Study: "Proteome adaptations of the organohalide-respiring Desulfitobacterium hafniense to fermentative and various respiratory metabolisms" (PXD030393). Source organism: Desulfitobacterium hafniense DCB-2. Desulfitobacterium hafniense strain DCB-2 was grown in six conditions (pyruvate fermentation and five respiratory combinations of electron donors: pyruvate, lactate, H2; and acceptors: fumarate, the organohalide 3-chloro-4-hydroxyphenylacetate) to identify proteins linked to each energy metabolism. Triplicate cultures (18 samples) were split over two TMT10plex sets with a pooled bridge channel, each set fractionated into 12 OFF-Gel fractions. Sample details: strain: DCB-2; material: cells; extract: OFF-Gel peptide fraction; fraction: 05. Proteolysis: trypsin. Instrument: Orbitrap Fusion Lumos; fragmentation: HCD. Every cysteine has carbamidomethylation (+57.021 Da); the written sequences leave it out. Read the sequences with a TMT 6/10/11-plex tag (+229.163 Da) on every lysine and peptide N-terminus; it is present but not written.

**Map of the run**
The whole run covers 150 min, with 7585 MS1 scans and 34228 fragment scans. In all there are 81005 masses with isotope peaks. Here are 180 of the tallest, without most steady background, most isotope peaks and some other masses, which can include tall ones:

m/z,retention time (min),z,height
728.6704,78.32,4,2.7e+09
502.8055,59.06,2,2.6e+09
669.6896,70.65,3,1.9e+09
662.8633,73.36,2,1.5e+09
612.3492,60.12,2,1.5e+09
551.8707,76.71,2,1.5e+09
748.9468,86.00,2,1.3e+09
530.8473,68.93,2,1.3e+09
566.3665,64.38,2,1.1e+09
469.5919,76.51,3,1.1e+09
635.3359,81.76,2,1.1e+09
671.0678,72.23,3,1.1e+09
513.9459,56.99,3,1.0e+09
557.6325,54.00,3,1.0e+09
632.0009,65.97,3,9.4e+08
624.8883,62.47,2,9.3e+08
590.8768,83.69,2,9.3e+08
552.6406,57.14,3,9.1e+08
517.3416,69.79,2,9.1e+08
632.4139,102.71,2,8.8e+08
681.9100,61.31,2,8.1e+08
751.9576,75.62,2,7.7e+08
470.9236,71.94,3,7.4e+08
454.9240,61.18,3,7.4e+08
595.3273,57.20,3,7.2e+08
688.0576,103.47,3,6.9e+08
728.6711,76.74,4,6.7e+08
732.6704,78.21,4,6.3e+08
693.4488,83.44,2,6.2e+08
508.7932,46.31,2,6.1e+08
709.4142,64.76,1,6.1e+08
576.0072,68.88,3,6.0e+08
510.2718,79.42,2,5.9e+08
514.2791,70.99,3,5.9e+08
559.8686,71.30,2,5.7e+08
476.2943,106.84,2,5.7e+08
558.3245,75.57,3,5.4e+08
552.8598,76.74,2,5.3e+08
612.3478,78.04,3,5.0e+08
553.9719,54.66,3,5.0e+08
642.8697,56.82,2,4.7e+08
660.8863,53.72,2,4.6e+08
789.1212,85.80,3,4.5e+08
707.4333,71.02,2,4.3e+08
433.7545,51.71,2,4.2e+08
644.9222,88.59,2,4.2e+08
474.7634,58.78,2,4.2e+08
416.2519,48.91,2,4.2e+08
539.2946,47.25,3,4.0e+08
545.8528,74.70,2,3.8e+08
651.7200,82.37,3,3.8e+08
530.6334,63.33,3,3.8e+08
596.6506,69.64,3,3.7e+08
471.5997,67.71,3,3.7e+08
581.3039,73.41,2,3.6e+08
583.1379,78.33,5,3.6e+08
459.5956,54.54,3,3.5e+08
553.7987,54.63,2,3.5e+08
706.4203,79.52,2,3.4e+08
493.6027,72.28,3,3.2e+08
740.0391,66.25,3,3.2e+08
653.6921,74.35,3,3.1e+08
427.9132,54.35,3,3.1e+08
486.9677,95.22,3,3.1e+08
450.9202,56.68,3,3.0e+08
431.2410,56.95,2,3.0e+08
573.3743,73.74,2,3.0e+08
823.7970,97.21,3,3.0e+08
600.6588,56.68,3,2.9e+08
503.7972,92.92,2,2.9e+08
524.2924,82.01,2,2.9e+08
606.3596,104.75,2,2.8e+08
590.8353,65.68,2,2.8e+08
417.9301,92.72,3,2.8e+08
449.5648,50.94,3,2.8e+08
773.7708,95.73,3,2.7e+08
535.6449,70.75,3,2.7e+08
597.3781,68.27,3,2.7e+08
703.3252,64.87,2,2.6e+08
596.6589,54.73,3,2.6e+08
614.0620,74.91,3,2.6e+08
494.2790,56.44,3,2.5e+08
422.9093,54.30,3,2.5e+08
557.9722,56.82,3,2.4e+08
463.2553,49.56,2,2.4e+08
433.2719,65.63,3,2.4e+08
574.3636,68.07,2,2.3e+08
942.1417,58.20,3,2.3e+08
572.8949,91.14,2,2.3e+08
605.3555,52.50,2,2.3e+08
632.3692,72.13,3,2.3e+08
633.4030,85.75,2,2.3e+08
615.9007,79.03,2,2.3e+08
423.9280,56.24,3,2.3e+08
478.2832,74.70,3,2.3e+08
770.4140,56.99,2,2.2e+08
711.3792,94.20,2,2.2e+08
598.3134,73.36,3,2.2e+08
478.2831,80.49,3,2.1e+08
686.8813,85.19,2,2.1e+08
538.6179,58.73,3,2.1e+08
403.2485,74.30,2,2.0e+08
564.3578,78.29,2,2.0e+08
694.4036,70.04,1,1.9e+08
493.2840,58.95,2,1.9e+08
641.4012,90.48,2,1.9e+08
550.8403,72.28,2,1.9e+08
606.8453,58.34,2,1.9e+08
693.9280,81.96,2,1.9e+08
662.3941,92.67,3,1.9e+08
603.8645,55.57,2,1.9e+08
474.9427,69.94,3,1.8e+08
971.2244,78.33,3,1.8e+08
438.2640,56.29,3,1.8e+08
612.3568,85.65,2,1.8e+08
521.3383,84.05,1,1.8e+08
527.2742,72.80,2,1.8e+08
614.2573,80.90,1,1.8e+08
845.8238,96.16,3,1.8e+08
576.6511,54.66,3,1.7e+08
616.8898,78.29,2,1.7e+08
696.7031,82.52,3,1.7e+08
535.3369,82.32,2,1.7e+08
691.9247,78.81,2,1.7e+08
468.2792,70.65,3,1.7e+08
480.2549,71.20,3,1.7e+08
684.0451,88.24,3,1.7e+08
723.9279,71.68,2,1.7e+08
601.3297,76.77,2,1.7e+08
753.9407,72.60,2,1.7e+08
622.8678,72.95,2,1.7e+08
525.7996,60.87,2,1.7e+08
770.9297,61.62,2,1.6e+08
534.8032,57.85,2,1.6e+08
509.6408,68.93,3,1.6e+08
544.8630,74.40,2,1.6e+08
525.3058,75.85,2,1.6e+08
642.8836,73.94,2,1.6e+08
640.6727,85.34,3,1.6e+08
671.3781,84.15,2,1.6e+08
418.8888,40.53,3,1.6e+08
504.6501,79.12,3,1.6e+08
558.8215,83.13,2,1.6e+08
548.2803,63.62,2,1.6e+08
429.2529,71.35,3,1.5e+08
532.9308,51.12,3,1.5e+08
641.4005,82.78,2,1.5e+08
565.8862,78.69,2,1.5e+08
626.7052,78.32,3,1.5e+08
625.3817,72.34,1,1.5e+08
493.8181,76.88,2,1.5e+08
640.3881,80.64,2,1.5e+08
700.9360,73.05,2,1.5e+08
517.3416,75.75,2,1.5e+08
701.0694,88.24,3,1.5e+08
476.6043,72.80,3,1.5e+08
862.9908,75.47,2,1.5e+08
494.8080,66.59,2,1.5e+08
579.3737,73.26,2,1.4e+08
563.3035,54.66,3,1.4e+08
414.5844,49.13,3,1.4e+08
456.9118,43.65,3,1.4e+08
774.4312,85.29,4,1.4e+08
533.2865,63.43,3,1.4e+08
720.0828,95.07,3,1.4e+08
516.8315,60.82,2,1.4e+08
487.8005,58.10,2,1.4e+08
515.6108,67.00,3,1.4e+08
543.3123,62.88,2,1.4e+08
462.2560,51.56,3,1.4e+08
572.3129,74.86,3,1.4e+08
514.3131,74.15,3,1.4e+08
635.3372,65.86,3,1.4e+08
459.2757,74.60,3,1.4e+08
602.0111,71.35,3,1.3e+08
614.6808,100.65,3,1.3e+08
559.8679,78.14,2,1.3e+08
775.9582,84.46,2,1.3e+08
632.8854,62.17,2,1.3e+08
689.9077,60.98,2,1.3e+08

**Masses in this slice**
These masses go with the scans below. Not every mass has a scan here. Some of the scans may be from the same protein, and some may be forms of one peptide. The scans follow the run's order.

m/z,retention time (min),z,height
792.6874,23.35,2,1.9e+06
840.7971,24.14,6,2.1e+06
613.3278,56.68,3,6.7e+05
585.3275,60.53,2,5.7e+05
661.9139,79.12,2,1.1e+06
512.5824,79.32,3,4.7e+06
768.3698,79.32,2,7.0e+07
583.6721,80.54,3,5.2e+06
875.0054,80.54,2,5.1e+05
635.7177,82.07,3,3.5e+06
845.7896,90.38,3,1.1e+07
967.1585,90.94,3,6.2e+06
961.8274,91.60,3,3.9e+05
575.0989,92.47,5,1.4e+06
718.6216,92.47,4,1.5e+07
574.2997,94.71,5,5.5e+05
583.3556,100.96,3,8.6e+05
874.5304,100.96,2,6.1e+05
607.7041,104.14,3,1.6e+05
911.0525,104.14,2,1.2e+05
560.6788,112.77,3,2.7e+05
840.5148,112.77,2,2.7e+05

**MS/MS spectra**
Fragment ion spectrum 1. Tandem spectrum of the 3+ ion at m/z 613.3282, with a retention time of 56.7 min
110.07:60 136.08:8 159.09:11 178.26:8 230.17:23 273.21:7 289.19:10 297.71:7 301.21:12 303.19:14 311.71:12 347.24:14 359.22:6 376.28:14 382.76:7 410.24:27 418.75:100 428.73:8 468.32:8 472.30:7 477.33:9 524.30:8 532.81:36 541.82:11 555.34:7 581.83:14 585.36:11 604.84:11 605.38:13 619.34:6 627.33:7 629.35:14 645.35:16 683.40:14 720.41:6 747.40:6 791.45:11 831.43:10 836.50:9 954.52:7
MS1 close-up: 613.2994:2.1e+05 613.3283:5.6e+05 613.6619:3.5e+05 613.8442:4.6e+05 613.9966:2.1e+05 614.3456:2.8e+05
First choice: EIM[Oxidation]QHYADQTK
Assignment confidence: 99%
Next best: -
From: histidine kinase (Dhaf_3980, B8FSX7)
Peak assignments: 110.07 immonium H, 136.08 immonium Y, 230.17 tag ion, 359.22 b1, 376.28 y1, 472.30 b2, 477.33 y2, 555.34 b3-CH4SO, 605.38 y3, 619.34 b3, 683.40 b4-CH4SO, 720.41 y4, 747.40 b4, 791.45 y5, 954.52 y6

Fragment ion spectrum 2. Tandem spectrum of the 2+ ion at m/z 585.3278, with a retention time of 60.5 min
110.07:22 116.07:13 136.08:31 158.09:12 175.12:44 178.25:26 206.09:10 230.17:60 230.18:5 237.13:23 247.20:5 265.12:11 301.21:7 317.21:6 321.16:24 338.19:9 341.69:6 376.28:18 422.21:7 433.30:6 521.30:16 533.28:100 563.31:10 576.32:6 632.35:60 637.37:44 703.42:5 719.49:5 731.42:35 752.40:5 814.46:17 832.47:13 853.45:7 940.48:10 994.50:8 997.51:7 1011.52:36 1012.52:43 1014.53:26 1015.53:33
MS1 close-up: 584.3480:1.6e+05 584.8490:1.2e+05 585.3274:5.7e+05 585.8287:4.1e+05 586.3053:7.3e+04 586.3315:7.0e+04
First choice: STDVVTYR
Assignment confidence: 99%
Next best: -
From: Mini-ribonuclease 3 (mrnC, Q250Q5)
Peak assignments: 136.08 immonium Y, 158.09 y1-NH3, 175.12 y1, 230.17 tag ion, 237.13 internal TY-CO, 265.12 internal TY, 317.21 b1, 321.16 y2-NH3, 338.19 y2, 422.21 y3-NH3, 533.28 b3, 576.32 p-H2O^2, 632.35 b4, 637.37 y5, 703.42 a5, 731.42 b5, 752.40 y6, 814.46 b6-H2O, 832.47 b6, 853.45 y7

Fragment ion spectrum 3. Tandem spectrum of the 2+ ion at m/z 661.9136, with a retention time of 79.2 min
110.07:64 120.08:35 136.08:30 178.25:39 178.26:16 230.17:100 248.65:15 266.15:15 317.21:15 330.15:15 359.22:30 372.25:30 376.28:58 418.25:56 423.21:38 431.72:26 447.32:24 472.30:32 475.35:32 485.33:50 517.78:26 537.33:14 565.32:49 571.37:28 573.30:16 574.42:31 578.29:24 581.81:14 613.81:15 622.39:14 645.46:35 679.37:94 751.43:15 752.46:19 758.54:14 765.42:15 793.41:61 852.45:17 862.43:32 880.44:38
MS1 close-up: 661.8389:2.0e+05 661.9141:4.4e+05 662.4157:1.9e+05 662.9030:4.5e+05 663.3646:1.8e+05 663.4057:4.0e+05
First choice: ELVYAAAK
Assignment confidence: 99%
Next best: -
From: GTPase Obg (obg, B8FUR9)
Peak assignments: 136.08 immonium Y, 230.17 tag ion, 359.22 b1, 376.28 y1, 447.32 y2, 472.30 b2, 571.37 b3, 752.46 y5

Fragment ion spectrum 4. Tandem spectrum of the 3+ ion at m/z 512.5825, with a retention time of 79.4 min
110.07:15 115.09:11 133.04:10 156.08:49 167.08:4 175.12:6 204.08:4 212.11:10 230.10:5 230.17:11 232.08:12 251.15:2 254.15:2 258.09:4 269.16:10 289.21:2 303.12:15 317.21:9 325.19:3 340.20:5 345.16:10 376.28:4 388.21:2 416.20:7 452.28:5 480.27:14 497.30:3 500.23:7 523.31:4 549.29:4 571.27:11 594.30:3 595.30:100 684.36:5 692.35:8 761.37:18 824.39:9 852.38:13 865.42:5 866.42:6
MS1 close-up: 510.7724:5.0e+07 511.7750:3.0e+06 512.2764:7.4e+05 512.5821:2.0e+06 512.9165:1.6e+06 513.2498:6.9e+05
First choice: SYDPCLACAIH
Assignment confidence: 99%
Next best: -
From: Hydrogen:quinone oxidoreductase (Dhaf_2742, B8FWF6)
Peak assignments: 110.07 immonium H, 133.04 immonium C(cam), 156.08 y1, 204.08 internal AC-CO, 230.10 internal PC-CO, 230.17 tag ion, 232.08 internal AC, 251.15 y2-H2O, 258.09 internal PC, 269.16 y2, 289.21 a1, 303.12 internal ACA, 317.21 b1, 340.20 y3, 345.16 internal CLA, 416.20 internal LACA, 452.28 a2, 480.27 b2, 500.23 y4, 571.27 y5, 595.30 b3, 684.36 y6, 692.35 b4, 824.39 a5, 852.38 b5

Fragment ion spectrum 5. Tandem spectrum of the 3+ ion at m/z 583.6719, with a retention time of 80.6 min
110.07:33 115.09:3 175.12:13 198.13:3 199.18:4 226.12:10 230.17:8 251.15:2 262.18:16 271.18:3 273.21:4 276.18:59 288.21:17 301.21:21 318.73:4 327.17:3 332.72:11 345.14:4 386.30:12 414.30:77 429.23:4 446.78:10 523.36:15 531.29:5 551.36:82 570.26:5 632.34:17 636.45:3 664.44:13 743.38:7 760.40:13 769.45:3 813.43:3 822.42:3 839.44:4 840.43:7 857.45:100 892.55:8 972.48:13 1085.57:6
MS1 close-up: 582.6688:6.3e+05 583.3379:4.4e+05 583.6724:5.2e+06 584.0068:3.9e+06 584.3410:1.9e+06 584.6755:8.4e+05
First choice: AIHLIDPQTNEIR
Assignment confidence: 99%
Next best: -
From: Hydrogen:quinone oxidoreductase (Dhaf_2742, B8FWF6)
Peak assignments: 110.07 immonium H, 175.12 y1, 198.13 internal PQ-CO, 226.12 internal PQ, 230.17 tag ion, 251.15 internal IH, 271.18 y2-NH3, 273.21 a1, 276.18 b3^2, 288.21 y2, 301.21 b1, 327.17 internal PQT, 332.72 b4^2, 345.14 internal TNE, 386.30 a2, 414.30 b2, 429.23 y7^2, 446.78 b6^2, 523.36 a3, 531.29 y4, 551.36 b3, 570.26 internal PQTNE, 632.34 y5, 636.45 a4, 664.44 b4, 743.38 y6-NH3, 760.40 y6, 839.44 y7-H2O, 840.43 y7-NH3, 857.45 y7, 892.55 b6, 972.48 y8, 1085.57 y9

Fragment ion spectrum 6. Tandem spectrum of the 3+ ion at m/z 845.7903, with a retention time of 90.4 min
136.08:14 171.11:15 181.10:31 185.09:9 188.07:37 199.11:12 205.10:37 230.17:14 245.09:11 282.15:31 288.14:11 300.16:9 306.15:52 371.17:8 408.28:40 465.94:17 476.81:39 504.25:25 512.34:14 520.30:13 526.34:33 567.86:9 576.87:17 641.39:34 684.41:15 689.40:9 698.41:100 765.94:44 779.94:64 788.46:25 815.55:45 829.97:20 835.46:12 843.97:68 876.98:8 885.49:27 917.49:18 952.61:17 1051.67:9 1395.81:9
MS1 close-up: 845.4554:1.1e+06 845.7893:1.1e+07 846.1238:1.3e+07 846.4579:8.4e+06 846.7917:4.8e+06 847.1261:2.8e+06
First choice: IKDHVTENYQM[Oxidation]VVPTTW
Assignment confidence: 99%
Next best: -
From: Hydrogen:quinone oxidoreductase (Dhaf_2742, B8FWF6)
Peak assignments: 136.08 immonium Y, 171.11 internal PT-CO, 181.10 internal PT-H2O, 199.11 internal PT, 205.10 y1, 230.17 tag ion, 282.15 internal PTT-H2O, 288.14 y2-H2O, 300.16 internal PTT, 306.15 y2, 408.28 b3^2, 476.81 b4^2, 504.25 y4, 526.34 b5^2, 567.86 b6-H2O^2, 576.87 b6^2, 641.39 b7^2, 689.40 b8-H2O^2, 698.41 b8^2, 779.94 b9^2, 815.55 b3, 835.46 b10-NH3^2, 843.97 b10^2, 917.49 b11^2, 952.61 b4, 1051.67 b5, 1395.81 b8

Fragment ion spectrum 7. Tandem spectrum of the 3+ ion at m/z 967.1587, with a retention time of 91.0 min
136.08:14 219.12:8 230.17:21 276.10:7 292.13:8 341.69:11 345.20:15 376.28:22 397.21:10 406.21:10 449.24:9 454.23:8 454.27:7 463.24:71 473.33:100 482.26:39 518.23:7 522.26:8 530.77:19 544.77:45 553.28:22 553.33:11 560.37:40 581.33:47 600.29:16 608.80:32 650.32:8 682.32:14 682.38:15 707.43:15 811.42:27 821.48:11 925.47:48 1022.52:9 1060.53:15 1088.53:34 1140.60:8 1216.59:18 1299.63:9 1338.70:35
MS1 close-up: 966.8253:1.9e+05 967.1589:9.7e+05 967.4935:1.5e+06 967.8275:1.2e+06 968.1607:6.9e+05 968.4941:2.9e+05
First choice: DHVTENYQM[Oxidation]VVPTTW[Dioxidation]NFSPK
Assignment confidence: 90%
Next best: -
From: Hydrogen:quinone oxidoreductase (Dhaf_2742, B8FWF6)
Peak assignments: 136.08 immonium Y, 230.17 tag ion, 276.10 internal QM[Oxidation], 292.13 internal YQ, 341.69 b4^2, 345.20 b1, 376.28 y1, 397.21 b5-H2O^2, 406.21 b5^2, 454.23 b6-H2O^2, 454.27 a2, 463.24 b6^2, 473.33 y2, 482.26 b2, 518.23 internal PTTW[Dioxidation], 544.77 b7^2, 553.33 a3, 560.37 y3, 581.33 b3, 600.29 b8-NH3^2, 608.80 b8^2, 682.32 b9^2, 682.38 b4, 707.43 y4, 811.42 b5, 821.48 y5, 925.47 b6, 1022.52 y6-NH3, 1060.53 a7, 1088.53 b7, 1140.60 y7, 1216.59 b8, 1299.63 b9-CH4SO, 1338.70 y9

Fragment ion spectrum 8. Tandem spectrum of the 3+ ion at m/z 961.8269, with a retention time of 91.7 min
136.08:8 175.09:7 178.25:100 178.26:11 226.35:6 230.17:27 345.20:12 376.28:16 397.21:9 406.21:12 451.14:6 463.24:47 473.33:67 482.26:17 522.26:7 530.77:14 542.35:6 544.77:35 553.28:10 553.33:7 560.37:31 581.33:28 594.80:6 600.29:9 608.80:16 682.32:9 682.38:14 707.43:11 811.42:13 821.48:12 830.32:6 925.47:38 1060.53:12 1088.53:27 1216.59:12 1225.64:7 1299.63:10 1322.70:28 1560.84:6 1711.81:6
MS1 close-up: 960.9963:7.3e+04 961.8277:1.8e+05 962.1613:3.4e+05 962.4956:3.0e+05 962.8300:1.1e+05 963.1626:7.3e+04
Relative to scan 7, this peptide measures about 16.00 Da lighter. Recurring here: that scan's b8, b8^2, b9^2, y1, y2, y3, y4 and y5. Shifted by that mass: scan 7's y9 to 1322.70.
First choice: DHVTENYQM[Oxidation]VVPTTW[Oxidation]NFSPK
Assignment confidence: 70%
Next best: -
From: Hydrogen:quinone oxidoreductase (Dhaf_2742, B8FWF6), if the peptide is right
Peak assignments: 136.08 immonium Y, 230.17 tag ion, 345.20 b1, 376.28 y1, 397.21 b5-H2O^2, 406.21 b5^2, 463.24 b6^2, 473.33 y2, 482.26 b2, 542.35 y3-H2O, 544.77 b7^2, 553.33 a3, 560.37 y3, 581.33 b3, 600.29 b8-NH3^2, 608.80 b8^2, 682.32 b9^2, 682.38 b4, 707.43 y4, 811.42 b5, 821.48 y5, 925.47 b6, 1060.53 a7, 1088.53 b7, 1216.59 b8, 1225.64 y8, 1299.63 b9-CH4SO, 1322.70 y9

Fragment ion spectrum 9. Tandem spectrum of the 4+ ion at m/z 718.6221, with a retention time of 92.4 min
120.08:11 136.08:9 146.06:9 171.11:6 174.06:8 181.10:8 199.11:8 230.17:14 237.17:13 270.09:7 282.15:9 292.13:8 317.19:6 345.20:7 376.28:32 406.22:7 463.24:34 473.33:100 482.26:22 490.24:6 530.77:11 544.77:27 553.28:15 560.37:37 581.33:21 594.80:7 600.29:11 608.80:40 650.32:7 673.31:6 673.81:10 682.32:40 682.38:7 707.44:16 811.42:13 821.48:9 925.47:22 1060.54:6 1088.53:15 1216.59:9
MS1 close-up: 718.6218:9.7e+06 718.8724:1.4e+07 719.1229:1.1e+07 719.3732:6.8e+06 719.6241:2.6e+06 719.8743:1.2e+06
Compared with scan 7, the neutral mass is about 27.99 Da lighter. Shared peaks include scan 7's b8, b8^2, b9^2, y1, y2, y3, y4 and y5.
First choice: DHVTENYQM[Oxidation]VVPTTW[Trp->Kynurenin]NFSPK
Assignment confidence: 80%
Next best: -
From: Hydrogen:quinone oxidoreductase (Dhaf_2742, B8FWF6), if the peptide is right
Peak assignments: 120.08 immonium F, 136.08 immonium Y, 171.11 internal PT-CO, 181.10 internal PT-H2O, 199.11 internal PT, 230.17 tag ion, 237.17 y2^2, 292.13 internal YQ, 345.20 b1, 376.28 y1, 406.22 b5^2, 463.24 b6^2, 473.33 y2, 482.26 b2, 490.24 internal PTTW[Trp->Kynurenin], 544.77 b7^2, 560.37 y3, 581.33 b3, 600.29 b8-NH3^2, 608.80 b8^2, 673.31 b9-H2O^2, 673.81 b9-NH3^2, 682.32 b9^2, 682.38 b4, 707.44 y4, 811.42 b5, 821.48 y5, 925.47 b6, 1060.54 a7, 1088.53 b7, 1216.59 b8

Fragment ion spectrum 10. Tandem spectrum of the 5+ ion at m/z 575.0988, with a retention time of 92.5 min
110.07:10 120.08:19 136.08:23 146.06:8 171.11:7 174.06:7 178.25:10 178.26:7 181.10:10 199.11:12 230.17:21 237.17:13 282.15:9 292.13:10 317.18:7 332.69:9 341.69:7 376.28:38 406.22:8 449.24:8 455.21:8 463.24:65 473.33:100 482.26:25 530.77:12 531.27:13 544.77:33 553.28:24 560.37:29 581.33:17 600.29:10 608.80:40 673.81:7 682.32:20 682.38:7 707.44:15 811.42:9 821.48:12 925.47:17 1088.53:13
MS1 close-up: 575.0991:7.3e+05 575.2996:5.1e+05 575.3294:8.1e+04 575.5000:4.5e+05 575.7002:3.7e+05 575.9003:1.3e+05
Relative to scan 7, the neutral mass is about 28.00 Da lighter. The peaks in common include scan 7's b7^2, b8^2, b9^2, y1, y2, y3, y4 and y5.
First choice: DHVTENYQM[Oxidation]VVPTTW[Trp->Kynurenin]NFSPK
Assignment confidence: 80%
Next best: -
From: Hydrogen:quinone oxidoreductase (Dhaf_2742, B8FWF6), if the peptide is right
Peak assignments: 110.07 immonium H, 120.08 immonium F, 136.08 immonium Y, 171.11 internal PT-CO, 181.10 internal PT-H2O, 199.11 internal PT, 230.17 tag ion, 237.17 y2^2, 292.13 internal YQ, 332.69 b4-H2O^2, 341.69 b4^2, 376.28 y1, 406.22 b5^2, 463.24 b6^2, 473.33 y2, 482.26 b2, 544.77 b7^2, 560.37 y3, 581.33 b3, 600.29 b8-NH3^2, 608.80 b8^2, 673.81 b9-NH3^2, 682.32 b9^2, 682.38 b4, 707.44 y4, 811.42 b5, 821.48 y5, 925.47 b6, 1088.53 b7

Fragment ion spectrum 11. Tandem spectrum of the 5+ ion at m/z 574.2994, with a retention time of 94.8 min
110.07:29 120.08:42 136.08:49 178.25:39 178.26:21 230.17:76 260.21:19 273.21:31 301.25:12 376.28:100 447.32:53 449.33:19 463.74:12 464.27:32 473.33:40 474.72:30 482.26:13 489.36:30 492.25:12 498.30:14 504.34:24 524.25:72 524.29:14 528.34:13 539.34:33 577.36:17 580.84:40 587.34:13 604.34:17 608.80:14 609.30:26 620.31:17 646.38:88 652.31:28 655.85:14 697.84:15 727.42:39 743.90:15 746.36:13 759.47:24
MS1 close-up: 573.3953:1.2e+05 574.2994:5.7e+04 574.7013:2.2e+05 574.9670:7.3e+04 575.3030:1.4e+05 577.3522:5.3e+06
Against scan 7, this peptide measures about 31.99 Da lighter. The peaks in common include that scan's b2, b8^2, y1 and y2.
First choice: DHVTENYQM[Oxidation]VVPTTWNFSPK
Assignment confidence: 60%
Next best: -
From: Hydrogen:quinone oxidoreductase (Dhaf_2742, B8FWF6), if the peptide is right
Peak assignments: 110.07 immonium H, 120.08 immonium F, 136.08 immonium Y, 230.17 tag ion, 376.28 y1, 473.33 y2, 482.26 b2, 608.80 b8^2

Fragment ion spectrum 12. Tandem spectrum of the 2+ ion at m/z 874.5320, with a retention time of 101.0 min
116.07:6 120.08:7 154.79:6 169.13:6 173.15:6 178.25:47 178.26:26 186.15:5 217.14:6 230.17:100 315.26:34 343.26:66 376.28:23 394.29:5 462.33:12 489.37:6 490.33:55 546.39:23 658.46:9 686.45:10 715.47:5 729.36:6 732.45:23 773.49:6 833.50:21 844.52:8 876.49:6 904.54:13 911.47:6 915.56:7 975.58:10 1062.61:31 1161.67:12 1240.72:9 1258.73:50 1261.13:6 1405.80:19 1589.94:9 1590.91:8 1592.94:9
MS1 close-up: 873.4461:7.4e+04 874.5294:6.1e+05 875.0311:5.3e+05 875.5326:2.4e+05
First choice: IFPVSAATGEGLK
Assignment confidence: 99%
Next best: -
From: GTPase Obg (obg, B8FUR9)
Peak assignments: 120.08 immonium F, 230.17 tag ion, 315.26 a1, 343.26 b1, 376.28 y1, 462.33 a2, 489.37 y2, 490.33 b2, 546.39 y3, 658.46 a4, 686.45 b4, 732.45 y5, 773.49 b5, 833.50 y6, 844.52 b6, 904.54 y7, 915.56 b7, 975.58 y8, 1062.61 y9, 1161.67 y10, 1240.72 y11-H2O, 1258.73 y11, 1405.80 y12

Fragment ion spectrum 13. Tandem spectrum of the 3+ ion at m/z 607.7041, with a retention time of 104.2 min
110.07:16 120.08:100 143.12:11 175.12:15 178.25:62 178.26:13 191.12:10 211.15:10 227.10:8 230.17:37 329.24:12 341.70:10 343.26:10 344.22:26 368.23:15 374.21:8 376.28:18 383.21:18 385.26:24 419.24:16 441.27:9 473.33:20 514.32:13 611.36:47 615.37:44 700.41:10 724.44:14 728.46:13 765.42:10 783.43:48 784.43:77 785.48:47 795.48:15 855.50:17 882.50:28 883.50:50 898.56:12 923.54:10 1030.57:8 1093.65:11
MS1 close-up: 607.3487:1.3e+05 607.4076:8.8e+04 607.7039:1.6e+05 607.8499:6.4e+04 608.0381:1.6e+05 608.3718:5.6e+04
First choice: VANTIGLQALPEPLR
Assignment confidence: 99%
Next best: -
From: Probable cell division protein WhiA (whiA, B8FXW4)
Peak assignments: 175.12 y1, 230.17 tag ion, 329.24 b1, 368.23 y3-NH3, 385.26 y3, 514.32 b3, 611.36 y5, 615.37 b4, 724.44 y6, 728.46 b5, 785.48 b6, 795.48 y7, 898.56 b7, 923.54 y8, 1093.65 y10

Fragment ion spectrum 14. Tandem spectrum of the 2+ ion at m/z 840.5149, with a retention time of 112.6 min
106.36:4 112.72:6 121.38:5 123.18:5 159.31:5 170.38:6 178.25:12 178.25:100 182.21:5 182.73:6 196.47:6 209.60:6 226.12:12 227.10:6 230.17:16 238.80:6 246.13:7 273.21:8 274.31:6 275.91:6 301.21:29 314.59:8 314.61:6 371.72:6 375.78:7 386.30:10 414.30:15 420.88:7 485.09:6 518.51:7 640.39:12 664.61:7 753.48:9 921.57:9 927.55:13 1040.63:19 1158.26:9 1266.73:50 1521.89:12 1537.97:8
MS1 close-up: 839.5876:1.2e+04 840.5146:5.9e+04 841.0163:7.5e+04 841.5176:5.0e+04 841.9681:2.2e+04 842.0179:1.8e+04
First choice: ALPEIPAPQIFVR
Assignment confidence: 90%
Next best: -
From: GTPase Obg (obg, B8FUR9)
Peak assignments: 230.17 tag ion, 273.21 a1, 301.21 b1, 371.72 y6-NH3^2, 386.30 a2, 414.30 b2, 640.39 b4, 753.48 b5, 921.57 b7, 927.55 y8, 1040.63 y9, 1266.73 y11

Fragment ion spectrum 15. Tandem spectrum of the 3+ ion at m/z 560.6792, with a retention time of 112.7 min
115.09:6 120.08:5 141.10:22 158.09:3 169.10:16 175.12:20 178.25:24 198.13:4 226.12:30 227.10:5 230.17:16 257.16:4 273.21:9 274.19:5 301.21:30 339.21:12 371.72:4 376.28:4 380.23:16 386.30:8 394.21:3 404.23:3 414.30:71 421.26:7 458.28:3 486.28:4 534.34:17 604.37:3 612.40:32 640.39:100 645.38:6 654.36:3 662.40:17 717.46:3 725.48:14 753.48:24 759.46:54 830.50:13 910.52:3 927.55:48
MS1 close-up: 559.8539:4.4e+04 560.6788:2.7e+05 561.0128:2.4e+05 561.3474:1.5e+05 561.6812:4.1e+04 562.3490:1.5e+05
The same neutral mass as scan 14, at another charge and at about the same time. Recurring here: scan 14's b1, b2, b4, b5 and y8.
First choice: ALPEIPAPQIFVR
Assignment confidence: 99%
Next best: -
From: GTPase Obg (obg, B8FUR9)
Peak assignments: 120.08 immonium F, 141.10 internal PA-CO, 158.09 y1-NH3, 169.10 internal PA, 175.12 y1, 198.13 internal PQ-CO, 226.12 internal PQ, 227.10 internal PE, 230.17 tag ion, 257.16 y2-NH3, 273.21 a1, 274.19 y2, 301.21 b1, 339.21 internal PQI, 371.72 y6-NH3^2, 380.23 y6^2, 386.30 a2, 394.21 internal PAPQ, 404.23 y3-NH3, 414.30 b2, 421.26 y3, 486.28 internal PQIF, 534.34 y4, 612.40 a4, 640.39 b4, 645.38 y5-NH3, 654.36 internal PAPQIF, 662.40 y5, 725.48 a5, 753.48 b5, 759.46 y6, 830.50 y7, 910.52 y8-NH3, 927.55 y8

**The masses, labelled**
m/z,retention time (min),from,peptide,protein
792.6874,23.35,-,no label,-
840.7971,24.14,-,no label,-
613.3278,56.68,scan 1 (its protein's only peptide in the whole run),EIM[Oxidation]QHYADQTK,histidine kinase (B8FSX7) (rests on one peptide)
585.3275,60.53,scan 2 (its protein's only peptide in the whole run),STDVVTYR,mrnC (rests on one peptide)
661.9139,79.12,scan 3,ELVYAAAK,obg
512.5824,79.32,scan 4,SYDPCLACAIH,Hydrogen:quinone oxidoreductase (B8FWF6)
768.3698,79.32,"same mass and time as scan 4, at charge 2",SYDPCLACAIH,Hydrogen:quinone oxidoreductase (B8FWF6)
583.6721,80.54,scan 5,AIHLIDPQTNEIR,Hydrogen:quinone oxidoreductase (B8FWF6)
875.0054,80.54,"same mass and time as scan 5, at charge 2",AIHLIDPQTNEIR,Hydrogen:quinone oxidoreductase (B8FWF6)
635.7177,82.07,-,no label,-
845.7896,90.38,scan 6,IKDHVTENYQM[Oxidation]VVPTTW,Hydrogen:quinone oxidoreductase (B8FWF6)
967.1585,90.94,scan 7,DHVTENYQM[Oxidation]VVPTTW[Dioxidation]NFSPK,Hydrogen:quinone oxidoreductase (B8FWF6)
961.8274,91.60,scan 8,DHVTENYQM[Oxidation]VVPTTW[Oxidation]NFSPK (uncertain),"Hydrogen:quinone oxidoreductase (B8FWF6), if the peptide is right"
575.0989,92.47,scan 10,DHVTENYQM[Oxidation]VVPTTW[Trp->Kynurenin]NFSPK (uncertain),"Hydrogen:quinone oxidoreductase (B8FWF6), if the peptide is right"
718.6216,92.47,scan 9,DHVTENYQM[Oxidation]VVPTTW[Trp->Kynurenin]NFSPK (uncertain),"Hydrogen:quinone oxidoreductase (B8FWF6), if the peptide is right"
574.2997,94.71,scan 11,DHVTENYQM[Oxidation]VVPTTWNFSPK (uncertain),"Hydrogen:quinone oxidoreductase (B8FWF6), if the peptide is right"
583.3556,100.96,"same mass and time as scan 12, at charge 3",IFPVSAATGEGLK,obg
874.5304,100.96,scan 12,IFPVSAATGEGLK,obg
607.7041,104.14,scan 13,VANTIGLQALPEPLR,whiA
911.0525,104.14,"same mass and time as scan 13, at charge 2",VANTIGLQALPEPLR,whiA
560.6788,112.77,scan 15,ALPEIPAPQIFVR,obg
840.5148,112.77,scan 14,ALPEIPAPQIFVR,obg

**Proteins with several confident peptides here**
- Scans 3, 12, 14 and 15: 3 peptides of GTPase Obg (obg, B8FUR9). These scans cover residues 306-339 of its 424 residues.
- Scans 4, 5, 6 and 7: 4 peptides of Hydrogen:quinone oxidoreductase (Dhaf_2742, B8FWF6). These scans cover residues 439-460 and 493-513 of its 518 residues. Scans 8, 9, 10 and 11 may belong here too.